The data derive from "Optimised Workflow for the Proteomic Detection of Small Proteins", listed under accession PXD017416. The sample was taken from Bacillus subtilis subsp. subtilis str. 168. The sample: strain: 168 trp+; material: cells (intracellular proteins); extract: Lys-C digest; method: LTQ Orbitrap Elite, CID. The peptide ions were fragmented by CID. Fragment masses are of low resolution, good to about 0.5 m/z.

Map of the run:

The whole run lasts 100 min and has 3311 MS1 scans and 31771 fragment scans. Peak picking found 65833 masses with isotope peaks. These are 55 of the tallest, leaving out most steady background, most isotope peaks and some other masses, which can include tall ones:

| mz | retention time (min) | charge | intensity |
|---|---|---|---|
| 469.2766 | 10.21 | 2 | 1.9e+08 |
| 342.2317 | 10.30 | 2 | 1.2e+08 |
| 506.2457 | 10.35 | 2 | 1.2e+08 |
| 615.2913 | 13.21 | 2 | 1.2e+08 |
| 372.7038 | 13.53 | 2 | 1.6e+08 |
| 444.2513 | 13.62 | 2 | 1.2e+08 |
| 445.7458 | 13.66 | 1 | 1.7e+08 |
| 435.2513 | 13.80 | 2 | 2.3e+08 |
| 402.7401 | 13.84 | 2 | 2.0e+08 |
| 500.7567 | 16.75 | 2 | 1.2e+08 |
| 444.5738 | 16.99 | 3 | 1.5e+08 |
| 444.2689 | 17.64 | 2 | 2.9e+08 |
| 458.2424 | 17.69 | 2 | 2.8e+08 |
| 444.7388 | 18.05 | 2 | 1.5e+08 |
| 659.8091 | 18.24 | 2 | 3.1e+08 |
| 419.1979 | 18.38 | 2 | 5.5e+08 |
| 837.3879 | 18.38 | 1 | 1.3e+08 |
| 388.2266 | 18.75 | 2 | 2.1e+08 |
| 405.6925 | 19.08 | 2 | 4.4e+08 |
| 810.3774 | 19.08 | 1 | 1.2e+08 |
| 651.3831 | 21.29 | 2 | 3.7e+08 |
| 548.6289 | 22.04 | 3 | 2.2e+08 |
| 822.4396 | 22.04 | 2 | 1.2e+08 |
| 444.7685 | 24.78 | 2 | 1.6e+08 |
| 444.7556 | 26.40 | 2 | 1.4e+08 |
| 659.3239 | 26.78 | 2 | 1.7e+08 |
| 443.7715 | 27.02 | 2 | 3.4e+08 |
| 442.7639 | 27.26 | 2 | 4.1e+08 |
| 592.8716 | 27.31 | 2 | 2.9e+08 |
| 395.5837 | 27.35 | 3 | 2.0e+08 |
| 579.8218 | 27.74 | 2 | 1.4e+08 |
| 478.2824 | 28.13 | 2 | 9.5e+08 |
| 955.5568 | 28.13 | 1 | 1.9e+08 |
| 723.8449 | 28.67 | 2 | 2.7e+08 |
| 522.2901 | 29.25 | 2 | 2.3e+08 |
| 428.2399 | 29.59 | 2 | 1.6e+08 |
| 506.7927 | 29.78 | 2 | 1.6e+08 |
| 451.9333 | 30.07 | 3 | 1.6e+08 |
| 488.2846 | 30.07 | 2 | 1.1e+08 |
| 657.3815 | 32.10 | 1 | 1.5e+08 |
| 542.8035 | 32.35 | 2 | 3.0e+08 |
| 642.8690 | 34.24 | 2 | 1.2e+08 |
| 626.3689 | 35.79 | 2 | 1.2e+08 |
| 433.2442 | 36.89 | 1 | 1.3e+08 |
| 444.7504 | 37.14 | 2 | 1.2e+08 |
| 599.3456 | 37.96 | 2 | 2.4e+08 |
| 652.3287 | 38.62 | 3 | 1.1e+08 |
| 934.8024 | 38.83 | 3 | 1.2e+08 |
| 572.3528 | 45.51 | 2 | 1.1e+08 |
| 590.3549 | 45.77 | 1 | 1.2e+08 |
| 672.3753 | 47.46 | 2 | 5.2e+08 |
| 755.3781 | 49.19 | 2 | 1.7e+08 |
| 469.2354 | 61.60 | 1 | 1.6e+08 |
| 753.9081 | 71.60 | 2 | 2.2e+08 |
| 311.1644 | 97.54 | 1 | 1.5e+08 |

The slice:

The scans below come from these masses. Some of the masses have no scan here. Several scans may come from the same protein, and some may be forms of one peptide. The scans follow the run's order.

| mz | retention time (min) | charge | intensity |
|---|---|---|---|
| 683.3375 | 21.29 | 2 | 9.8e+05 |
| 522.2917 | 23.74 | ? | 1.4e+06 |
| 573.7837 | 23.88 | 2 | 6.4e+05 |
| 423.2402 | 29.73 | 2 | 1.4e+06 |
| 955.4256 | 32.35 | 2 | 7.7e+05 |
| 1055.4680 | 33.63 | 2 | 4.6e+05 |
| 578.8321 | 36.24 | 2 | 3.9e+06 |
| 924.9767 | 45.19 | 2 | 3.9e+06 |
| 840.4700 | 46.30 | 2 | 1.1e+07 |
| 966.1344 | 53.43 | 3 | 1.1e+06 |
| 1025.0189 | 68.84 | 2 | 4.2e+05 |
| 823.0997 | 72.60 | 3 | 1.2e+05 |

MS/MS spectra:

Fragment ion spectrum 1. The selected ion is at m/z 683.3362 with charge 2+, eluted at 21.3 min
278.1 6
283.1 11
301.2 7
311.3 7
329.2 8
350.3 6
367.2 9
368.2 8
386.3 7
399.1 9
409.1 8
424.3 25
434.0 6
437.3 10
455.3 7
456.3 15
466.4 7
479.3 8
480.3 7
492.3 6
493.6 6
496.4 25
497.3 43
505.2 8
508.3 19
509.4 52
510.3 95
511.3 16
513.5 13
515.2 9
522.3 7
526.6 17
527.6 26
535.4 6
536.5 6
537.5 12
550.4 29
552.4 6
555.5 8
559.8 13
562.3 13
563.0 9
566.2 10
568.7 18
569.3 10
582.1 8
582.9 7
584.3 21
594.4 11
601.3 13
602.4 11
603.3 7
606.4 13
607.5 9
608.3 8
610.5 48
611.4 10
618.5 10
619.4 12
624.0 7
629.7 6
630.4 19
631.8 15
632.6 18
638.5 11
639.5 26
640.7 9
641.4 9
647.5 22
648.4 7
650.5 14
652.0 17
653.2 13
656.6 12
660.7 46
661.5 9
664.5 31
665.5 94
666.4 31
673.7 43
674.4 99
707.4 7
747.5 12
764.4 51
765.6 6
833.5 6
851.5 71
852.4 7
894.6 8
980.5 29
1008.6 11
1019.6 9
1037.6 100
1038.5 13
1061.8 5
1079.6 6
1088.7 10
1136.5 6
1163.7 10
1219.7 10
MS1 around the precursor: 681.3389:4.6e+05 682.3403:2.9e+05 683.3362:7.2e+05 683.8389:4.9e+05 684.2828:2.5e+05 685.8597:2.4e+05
Best candidate: AGTVGESGTTNLMK
Chance of being right: 99%
Peaks accounted for:
y2: 278.1
a4: 301.2
b4-H2O: 311.3
b4: 329.2
b5: 386.3
b6-H2O: 497.3
y4: 505.2
b6: 515.2
b7-H2O: 584.3
y5: 606.4
y12++: 619.4
p-H2O++: 674.4
y6: 707.4
y7-NH3: 747.5
y7: 764.4
y7 isotope: 765.6
y8: 851.5
y8 isotope: 852.4
y9: 980.5
y10: 1037.6
y10 isotope: 1038.5
b12: 1088.7
y11: 1136.5
b13 or y12-H2O: 1219.7

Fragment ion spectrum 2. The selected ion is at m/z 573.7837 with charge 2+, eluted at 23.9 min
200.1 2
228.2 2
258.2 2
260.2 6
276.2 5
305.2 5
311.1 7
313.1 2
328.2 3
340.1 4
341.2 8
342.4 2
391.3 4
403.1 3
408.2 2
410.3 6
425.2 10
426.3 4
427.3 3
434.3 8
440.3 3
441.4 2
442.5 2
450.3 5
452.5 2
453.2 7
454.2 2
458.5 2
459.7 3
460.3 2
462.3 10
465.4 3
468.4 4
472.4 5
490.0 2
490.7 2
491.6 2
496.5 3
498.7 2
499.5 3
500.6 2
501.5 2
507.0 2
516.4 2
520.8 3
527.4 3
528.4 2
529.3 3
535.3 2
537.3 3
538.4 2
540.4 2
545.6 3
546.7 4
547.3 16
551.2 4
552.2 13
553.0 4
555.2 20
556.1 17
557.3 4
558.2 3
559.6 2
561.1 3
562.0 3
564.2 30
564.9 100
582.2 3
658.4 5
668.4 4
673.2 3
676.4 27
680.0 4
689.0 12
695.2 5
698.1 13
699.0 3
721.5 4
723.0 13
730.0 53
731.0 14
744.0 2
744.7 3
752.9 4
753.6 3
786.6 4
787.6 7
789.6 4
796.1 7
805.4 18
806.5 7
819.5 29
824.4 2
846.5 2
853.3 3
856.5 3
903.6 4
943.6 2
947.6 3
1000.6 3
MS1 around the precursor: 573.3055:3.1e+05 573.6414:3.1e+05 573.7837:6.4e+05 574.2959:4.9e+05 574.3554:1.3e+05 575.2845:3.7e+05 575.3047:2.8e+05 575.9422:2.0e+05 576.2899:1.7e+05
Best candidate: ENGGIELETGK
Chance of being right: 99%
Peaks accounted for:
y3: 305.2
b4-H2O: 340.1
b4-NH3: 341.2
y4: 434.3
b5-H2O: 453.2
y5-H2O: 529.3
y5: 547.3
p-H2O++: 564.9
y6-H2O: 658.4
y6: 676.4
y7: 789.6
b8-H2O: 824.4
y9: 903.6
b9: 943.6

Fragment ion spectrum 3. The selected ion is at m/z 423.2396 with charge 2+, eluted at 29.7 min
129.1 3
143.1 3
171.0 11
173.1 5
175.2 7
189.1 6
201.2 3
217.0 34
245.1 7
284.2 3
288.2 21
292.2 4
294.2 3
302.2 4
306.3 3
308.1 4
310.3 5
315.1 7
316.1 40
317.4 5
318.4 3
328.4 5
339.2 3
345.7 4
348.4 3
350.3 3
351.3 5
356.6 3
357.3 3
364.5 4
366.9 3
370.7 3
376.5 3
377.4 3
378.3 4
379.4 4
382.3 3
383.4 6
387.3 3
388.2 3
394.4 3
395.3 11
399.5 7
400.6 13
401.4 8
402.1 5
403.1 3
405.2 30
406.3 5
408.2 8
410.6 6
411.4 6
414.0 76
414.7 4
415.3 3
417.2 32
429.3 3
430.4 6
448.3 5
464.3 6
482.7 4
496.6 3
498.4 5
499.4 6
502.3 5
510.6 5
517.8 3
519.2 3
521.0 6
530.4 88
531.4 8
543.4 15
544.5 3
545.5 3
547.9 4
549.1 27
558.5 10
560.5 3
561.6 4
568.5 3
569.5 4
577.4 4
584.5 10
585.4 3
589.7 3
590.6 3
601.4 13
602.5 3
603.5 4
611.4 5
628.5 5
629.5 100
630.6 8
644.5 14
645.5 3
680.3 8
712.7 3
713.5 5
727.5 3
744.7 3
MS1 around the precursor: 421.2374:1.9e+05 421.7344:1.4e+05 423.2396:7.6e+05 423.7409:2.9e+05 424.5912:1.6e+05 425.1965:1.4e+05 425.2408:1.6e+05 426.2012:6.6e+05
Best candidate: TDVLEIR
Chance of being right: 99%
Peaks accounted for:
y1: 175.2
a2: 189.1
b2: 217.0
y2 or a3: 288.2
b3: 316.1
p-H2O++: 414.0
y3: 417.2
b4: 429.3
y4: 530.4
y4 isotope: 531.4
b5: 558.5
y5: 629.5
y5 isotope: 630.6

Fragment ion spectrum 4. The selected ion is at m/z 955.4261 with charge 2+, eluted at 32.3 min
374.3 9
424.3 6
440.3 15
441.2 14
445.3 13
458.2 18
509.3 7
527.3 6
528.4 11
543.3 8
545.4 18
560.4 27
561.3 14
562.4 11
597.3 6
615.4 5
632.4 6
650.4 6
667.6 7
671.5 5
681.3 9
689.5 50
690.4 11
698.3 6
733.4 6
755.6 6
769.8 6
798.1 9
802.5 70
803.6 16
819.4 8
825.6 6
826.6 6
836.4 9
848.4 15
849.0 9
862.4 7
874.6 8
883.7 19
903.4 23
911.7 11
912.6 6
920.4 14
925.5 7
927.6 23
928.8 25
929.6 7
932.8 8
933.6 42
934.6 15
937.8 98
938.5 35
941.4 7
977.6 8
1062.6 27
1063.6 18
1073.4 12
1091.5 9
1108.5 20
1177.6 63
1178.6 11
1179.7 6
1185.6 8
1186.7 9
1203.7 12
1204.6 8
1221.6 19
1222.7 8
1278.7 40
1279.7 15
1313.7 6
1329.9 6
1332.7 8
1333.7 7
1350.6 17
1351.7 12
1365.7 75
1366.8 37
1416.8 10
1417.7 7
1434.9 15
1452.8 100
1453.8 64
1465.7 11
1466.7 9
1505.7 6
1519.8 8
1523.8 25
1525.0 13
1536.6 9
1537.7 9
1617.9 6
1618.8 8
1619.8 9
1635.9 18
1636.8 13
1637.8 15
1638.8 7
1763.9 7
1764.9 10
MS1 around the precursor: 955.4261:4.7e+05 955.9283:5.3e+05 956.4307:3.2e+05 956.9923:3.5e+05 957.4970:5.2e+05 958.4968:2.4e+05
Best candidate: SGQNASSTDEMLEDAVQK
Chance of being right: 99%
Peaks accounted for:
y3: 374.3
b5-H2O: 440.3
y4: 445.3
b5: 458.2
b6-H2O: 527.3
b6-NH3: 528.4
y5-NH3: 543.3
b6: 545.4
y5: 560.4
b7-NH3: 615.4
b7: 632.4
y6-H2O: 671.5
y6: 689.5
y6 isotope: 690.4
b8: 733.4
y7: 802.5
y7 isotope: 803.6
y15++: 819.4
b9: 848.4
y16-H2O++: 874.6
y16++: 883.7
y8: 933.6
y8 isotope: 934.6
b10: 977.6
y9: 1062.6
y9 isotope: 1063.6
b11-NH3: 1091.5
b11: 1108.5
y10: 1177.6
y10 isotope: 1178.6
b12-H2O: 1203.7
b12: 1221.6
b12 isotope: 1222.7
y11: 1278.7
y11 isotope: 1279.7
b13-H2O: 1332.7
b13: 1350.6
b13 isotope: 1351.7
y12: 1365.7
y12 isotope: 1366.8
y13: 1452.8
y13 isotope: 1453.8
b14: 1465.7
b14 isotope: 1466.7
y14-H2O: 1505.7
b15-NH3: 1519.8
y14: 1523.8
b15: 1536.6
b15 isotope: 1537.7
b16-H2O: 1617.9
b16-NH3: 1618.8
y15-H2O: 1619.8
b16: 1635.9
b16 isotope: 1636.8
y15: 1637.8
y15 isotope: 1638.8
b17: 1763.9

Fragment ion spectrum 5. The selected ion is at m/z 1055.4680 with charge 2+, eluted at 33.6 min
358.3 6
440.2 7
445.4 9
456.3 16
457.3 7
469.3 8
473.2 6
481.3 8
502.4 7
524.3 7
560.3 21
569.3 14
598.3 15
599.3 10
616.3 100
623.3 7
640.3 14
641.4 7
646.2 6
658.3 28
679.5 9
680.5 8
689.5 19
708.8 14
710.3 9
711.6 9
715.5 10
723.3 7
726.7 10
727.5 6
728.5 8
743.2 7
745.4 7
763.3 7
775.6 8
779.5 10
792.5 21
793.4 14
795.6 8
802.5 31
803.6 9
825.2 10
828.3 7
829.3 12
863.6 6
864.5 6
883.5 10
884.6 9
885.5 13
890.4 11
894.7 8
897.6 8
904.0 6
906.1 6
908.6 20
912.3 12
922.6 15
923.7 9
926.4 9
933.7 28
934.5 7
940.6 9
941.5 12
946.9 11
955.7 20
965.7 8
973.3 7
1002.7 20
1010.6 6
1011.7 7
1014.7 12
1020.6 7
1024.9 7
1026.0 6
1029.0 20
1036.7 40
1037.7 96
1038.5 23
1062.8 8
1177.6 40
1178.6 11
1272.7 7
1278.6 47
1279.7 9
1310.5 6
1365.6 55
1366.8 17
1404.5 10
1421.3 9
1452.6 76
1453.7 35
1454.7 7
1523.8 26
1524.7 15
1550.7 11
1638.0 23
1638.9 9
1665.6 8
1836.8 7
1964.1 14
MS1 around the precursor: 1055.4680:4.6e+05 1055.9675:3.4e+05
Against scan 4, the neutral mass is about 200.08 Da heavier. The peaks in common include that scan's y9, y10, y11, y12, y13, y14, y15 and y16++. Moved by the same mass: that scan's b5 to 658.3 (b7 here), b6 to 745.4 (b8 here), b13 to 1550.7 (b15 here), b14 to 1665.6 (b16 here), b17 to 1964.1 (b19 here).
Best candidate: AESGQNASSTDEMLEDAVQK
Chance of being right: 99%
Peaks accounted for:
y4: 445.4
b5-NH3: 456.3
b5: 473.2
y5: 560.3
b6-H2O: 569.3
b7-H2O: 640.3
b7: 658.3
y6: 689.5
b8-NH3: 728.5
b8: 745.4
y7: 802.5
y7 isotope: 803.6
y16++: 883.5
y8: 933.7
y8 isotope: 934.5
y18++: 955.7
y9: 1062.8
y10: 1177.6
y10 isotope: 1178.6
y11: 1278.6
y11 isotope: 1279.7
y12: 1365.6
y12 isotope: 1366.8
b14-NH3: 1404.5
y13: 1452.6
y13 isotope: 1453.7
y14: 1523.8
y14 isotope: 1524.7
b15: 1550.7
y15: 1638.0
y15 isotope: 1638.9
b16: 1665.6
b19: 1964.1

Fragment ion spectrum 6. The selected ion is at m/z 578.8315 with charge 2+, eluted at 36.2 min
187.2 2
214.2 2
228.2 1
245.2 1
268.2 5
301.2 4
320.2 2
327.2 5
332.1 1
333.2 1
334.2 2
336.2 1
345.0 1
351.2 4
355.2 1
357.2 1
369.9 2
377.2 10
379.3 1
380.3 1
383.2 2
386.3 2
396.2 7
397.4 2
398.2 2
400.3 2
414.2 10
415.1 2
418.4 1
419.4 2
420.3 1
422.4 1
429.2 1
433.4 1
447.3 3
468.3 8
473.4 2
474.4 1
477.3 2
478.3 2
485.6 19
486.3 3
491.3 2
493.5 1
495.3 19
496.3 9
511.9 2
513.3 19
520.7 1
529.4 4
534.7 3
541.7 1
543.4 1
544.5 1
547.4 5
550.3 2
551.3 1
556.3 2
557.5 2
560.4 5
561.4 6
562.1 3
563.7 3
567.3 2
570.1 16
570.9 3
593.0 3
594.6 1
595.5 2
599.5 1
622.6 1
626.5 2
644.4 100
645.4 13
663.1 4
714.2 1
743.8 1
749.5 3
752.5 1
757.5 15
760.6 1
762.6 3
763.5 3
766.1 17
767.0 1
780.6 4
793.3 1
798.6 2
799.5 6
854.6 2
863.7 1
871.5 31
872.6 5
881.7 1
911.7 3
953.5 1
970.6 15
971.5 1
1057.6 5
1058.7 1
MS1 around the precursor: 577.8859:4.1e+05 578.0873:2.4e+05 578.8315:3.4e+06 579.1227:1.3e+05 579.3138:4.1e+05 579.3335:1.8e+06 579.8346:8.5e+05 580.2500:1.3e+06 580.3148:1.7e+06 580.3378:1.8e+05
Best candidate: VSVNLPGITEK
Chance of being right: 99%
Peaks accounted for:
b3-H2O: 268.2
y3: 377.2
b4-NH3: 383.2
b4: 400.3
y4-NH3: 473.4
y9++: 485.6
b5-H2O: 495.3
b5: 513.3
y5: 547.4
p-H2O++: 570.1
y6: 644.4
y6 isotope: 645.4
y7: 757.5
b8-NH3: 763.5
b8: 780.6
y8: 871.5
y8 isotope: 872.6
y9: 970.6
y9 isotope: 971.5
y10: 1057.6
y10 isotope: 1058.7

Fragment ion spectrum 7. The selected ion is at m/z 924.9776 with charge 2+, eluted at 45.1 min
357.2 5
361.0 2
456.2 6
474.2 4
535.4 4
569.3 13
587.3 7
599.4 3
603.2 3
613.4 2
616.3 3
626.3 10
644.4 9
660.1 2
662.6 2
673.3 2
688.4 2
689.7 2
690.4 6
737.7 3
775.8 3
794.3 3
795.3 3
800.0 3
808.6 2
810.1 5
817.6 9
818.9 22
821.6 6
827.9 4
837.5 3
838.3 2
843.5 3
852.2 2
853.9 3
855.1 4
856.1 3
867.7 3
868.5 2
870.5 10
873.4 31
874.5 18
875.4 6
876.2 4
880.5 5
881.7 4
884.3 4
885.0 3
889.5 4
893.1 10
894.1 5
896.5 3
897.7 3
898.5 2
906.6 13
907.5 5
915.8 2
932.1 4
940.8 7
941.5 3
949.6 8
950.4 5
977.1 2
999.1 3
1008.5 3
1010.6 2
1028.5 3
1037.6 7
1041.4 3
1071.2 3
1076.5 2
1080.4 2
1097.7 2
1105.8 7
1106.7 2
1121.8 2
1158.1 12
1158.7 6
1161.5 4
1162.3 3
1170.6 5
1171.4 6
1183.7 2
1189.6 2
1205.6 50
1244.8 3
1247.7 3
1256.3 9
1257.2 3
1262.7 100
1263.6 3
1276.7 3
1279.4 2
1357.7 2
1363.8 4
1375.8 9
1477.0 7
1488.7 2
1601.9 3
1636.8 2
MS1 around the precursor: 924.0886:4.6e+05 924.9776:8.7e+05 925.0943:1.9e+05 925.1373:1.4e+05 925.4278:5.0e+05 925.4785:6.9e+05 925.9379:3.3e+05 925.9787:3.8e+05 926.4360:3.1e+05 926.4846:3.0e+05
Best candidate: IVC(cam)TIGPASESIEMLTK
Chance of being right: 99%
Peaks accounted for:
b4: 474.2
b5-H2O: 569.3
b5: 587.3
b6-H2O: 626.3
b6: 644.4
y15++: 818.9
y7: 821.6
b10-H2O: 1010.6
b10: 1028.5
y9: 1037.6
y11: 1205.6
y12: 1262.7
y12 isotope: 1263.6
y13: 1375.8
b14: 1488.7
b15: 1601.9
y15: 1636.8

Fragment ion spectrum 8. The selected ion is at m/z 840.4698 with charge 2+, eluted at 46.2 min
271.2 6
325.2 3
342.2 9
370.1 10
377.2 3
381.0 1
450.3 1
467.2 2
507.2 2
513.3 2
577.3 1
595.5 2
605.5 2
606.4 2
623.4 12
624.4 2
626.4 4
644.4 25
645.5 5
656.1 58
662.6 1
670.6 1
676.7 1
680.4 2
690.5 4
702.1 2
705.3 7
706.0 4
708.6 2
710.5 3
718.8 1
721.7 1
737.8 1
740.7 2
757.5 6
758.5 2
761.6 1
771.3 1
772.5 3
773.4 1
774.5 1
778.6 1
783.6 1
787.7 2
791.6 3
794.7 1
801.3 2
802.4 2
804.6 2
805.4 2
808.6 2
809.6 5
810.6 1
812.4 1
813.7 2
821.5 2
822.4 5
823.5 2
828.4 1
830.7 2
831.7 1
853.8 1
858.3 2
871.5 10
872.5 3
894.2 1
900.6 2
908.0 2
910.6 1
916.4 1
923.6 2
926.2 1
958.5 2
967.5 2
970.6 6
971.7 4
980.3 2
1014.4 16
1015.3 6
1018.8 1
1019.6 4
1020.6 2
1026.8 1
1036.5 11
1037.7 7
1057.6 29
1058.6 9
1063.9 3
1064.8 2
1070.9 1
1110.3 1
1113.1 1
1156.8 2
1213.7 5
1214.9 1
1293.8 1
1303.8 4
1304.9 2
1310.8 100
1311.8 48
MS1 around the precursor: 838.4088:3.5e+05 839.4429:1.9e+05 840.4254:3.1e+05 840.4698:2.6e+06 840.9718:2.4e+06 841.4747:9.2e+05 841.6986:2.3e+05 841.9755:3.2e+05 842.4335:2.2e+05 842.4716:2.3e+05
Against scan 6, the neutral mass is about 523.28 Da heavier. The peaks in common include scan 6's y3, y6, y7, y8, y9 and y10. Moved by the same mass: that scan's b5 to 1036.5 (b11 here), b8 to 1303.8 (b14 here).
Best candidate: GVNVPGVSVNLPGITEK
Chance of being right: 99%
Peaks accounted for:
b3: 271.2
a4: 342.2
b4: 370.1
y3: 377.2
b5: 467.2
a7: 595.5
b7-H2O: 605.5
b7-NH3: 606.4
b7: 623.4
b7 isotope: 624.4
y6-H2O: 626.4
y6: 644.4
y6 isotope: 645.5
y13++: 656.1
b8: 710.5
y7: 757.5
y7 isotope: 758.5
b9-H2O: 791.6
b9: 809.6
b9 isotope: 810.6
y8: 871.5
y8 isotope: 872.5
y9: 970.6
y9 isotope: 971.7
b11-NH3: 1019.6
b11-NH3 isotope: 1020.6
b11: 1036.5
y10: 1057.6
y10 isotope: 1058.6
y11: 1156.8
y12: 1213.7
y12 isotope: 1214.9
b14: 1303.8
b14 isotope: 1304.9
y13: 1310.8
y13 isotope: 1311.8

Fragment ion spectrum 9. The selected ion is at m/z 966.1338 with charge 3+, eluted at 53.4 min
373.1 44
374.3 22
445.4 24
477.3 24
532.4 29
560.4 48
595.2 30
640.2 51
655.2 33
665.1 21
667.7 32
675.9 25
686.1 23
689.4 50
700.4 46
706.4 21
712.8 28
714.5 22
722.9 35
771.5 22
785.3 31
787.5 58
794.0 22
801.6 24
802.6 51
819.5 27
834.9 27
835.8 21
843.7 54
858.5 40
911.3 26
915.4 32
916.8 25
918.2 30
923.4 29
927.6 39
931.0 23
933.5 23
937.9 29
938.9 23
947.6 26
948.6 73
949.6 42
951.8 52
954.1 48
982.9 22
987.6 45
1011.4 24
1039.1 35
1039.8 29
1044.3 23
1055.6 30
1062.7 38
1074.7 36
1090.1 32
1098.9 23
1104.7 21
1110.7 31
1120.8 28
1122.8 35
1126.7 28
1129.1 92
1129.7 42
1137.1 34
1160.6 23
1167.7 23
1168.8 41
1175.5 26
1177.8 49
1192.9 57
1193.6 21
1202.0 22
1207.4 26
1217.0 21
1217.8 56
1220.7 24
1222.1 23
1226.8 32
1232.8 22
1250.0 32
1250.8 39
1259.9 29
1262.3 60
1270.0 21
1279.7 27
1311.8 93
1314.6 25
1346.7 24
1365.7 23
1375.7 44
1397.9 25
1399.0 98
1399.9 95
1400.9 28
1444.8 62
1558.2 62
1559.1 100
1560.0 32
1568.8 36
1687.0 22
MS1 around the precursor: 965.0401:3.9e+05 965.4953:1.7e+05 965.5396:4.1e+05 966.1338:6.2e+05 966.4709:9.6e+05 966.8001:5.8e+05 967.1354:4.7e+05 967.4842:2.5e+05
Relative to scan 5, the neutral mass is about 786.46 Da heavier. The peaks in common include that scan's y4, y5, y6, y7, y8, y9, y10 and y12. Shifted by that mass: that scan's b5 to 1259.9 (b13 here), b7 to 1444.8 (b15 here).
Best candidate: LALVSGVFAESGQNASSTDEMLEDAVQK
Chance of being right: 99%
Peaks accounted for:
y4: 445.4
y5: 560.4
y6: 689.4
b15++: 722.9
b8: 787.5
y7: 802.6
y15++: 819.5
b9: 858.5
b19++: 918.2
y8: 933.5
b20++: 982.9
b10: 987.6
b21-H2O++: 1039.1
y20++: 1055.6
y9: 1062.7
b11: 1074.7
b22++: 1104.7
y21++: 1129.1
y10: 1177.8
y23++: 1207.4
b24-H2O++: 1217.8
b24++: 1226.8
y24++: 1250.8
b13: 1259.9
b25++: 1262.3
b26++: 1311.8
y12: 1365.7
b27++: 1375.7
b15: 1444.8

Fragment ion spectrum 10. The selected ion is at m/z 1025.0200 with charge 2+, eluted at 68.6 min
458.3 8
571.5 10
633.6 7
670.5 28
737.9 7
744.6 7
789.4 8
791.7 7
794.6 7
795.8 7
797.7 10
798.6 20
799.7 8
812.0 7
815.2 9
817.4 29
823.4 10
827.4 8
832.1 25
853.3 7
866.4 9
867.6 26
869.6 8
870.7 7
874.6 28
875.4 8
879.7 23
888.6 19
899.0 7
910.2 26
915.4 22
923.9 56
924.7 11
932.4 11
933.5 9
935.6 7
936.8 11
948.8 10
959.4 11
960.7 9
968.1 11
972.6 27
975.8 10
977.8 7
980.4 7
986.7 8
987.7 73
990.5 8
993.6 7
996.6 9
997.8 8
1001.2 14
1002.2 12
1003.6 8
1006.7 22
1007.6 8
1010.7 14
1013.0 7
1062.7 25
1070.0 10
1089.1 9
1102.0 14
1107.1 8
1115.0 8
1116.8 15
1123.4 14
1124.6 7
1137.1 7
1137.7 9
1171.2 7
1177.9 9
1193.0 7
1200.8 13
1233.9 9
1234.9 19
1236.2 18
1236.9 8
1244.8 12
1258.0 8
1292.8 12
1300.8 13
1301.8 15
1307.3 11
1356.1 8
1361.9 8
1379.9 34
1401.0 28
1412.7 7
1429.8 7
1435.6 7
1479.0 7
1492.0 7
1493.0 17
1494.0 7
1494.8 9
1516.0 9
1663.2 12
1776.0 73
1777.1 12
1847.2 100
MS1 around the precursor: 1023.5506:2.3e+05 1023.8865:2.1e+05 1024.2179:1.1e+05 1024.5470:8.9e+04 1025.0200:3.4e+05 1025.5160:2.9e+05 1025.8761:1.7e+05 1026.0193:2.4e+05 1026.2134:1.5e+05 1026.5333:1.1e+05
Best candidate: DARDIVFGIEQGVDFIAPS
Chance of being right: 99%
Peaks accounted for:
b4: 458.3
b5: 571.5
b6: 670.5
a7: 789.4
b15++: 832.1
b8: 874.6
b8 isotope: 875.4
b16++: 888.6
b17++: 923.9
y17++: 932.4
b18++: 972.6
b9: 987.7
y10: 1062.7
b10: 1116.8
b11: 1244.8
b12: 1301.8
y13-H2O: 1361.9
y13: 1379.9
b13: 1401.0
y14: 1479.0
b14: 1516.0
b16: 1776.0
b16 isotope: 1777.1
b17: 1847.2

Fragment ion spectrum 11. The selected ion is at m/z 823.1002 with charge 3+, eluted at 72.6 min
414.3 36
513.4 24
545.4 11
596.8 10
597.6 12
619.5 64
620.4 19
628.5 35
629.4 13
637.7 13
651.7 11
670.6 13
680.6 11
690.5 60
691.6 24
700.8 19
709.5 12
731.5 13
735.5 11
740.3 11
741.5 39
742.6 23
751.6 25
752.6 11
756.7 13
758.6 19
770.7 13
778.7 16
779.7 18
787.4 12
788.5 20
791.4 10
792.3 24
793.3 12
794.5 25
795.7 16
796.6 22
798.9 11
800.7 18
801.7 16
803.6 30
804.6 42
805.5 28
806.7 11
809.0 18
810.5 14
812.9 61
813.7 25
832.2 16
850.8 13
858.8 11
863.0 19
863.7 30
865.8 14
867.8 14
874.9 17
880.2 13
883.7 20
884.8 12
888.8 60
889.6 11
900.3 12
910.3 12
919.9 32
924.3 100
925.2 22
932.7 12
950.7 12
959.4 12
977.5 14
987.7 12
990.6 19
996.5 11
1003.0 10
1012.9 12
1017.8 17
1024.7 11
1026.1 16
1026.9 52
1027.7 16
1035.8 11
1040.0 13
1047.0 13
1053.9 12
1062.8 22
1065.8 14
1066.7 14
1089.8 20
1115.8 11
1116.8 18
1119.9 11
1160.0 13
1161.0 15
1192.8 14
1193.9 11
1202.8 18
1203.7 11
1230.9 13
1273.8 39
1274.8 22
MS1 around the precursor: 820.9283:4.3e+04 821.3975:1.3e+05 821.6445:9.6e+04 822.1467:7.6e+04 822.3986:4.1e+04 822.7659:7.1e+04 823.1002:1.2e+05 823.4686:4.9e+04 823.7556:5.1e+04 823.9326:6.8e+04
Best candidate: DARDIVFGIEQGVDFIAPSFIR picked at isotope +2
Chance of being right: 95%
Peaks accounted for:
y5: 619.5
y5 isotope: 620.4
b6: 670.6
y6: 690.5
y6 isotope: 691.6
y13++: 740.3
b14++: 758.6
y14++: 796.6
y7: 803.6
b15++: 832.2
b16++: 888.8
b17++: 924.3
y8: 950.7
b9: 987.7
y9: 1065.8
b20++: 1089.8

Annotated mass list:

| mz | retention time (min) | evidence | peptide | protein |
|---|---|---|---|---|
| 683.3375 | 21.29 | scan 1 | AGTVGESGTTNLMK | pyk |
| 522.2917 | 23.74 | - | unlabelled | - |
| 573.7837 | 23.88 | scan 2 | ENGGIELETGK | pyk |
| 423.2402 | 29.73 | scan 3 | TDVLEIR | pyk |
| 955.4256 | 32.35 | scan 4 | SGQNASSTDEMLEDAVQK | pyk |
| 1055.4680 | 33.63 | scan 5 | AESGQNASSTDEMLEDAVQK | pyk |
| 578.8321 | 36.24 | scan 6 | VSVNLPGITEK | pyk |
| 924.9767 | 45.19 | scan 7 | IVC(cam)TIGPASESIEMLTK | pyk |
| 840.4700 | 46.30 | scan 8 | GVNVPGVSVNLPGITEK | pyk |
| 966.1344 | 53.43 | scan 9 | LALVSGVFAESGQNASSTDEMLEDAVQK | pyk |
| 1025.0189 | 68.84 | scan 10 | DARDIVFGIEQGVDFIAPS | pyk |
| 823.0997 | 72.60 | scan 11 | DARDIVFGIEQGVDFIAPSFIR picked at isotope +2 | pyk |

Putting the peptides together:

- Scans 1, 2, 3, 4, 5, 6, 7, 8, 9, 10 and 11: 11 peptides of Pyruvate kinase (pyk, P80885). These scans cover residues 6-22, 78-88, 157-195, 198-204, 411-438 and 455-468 of its 585 residues.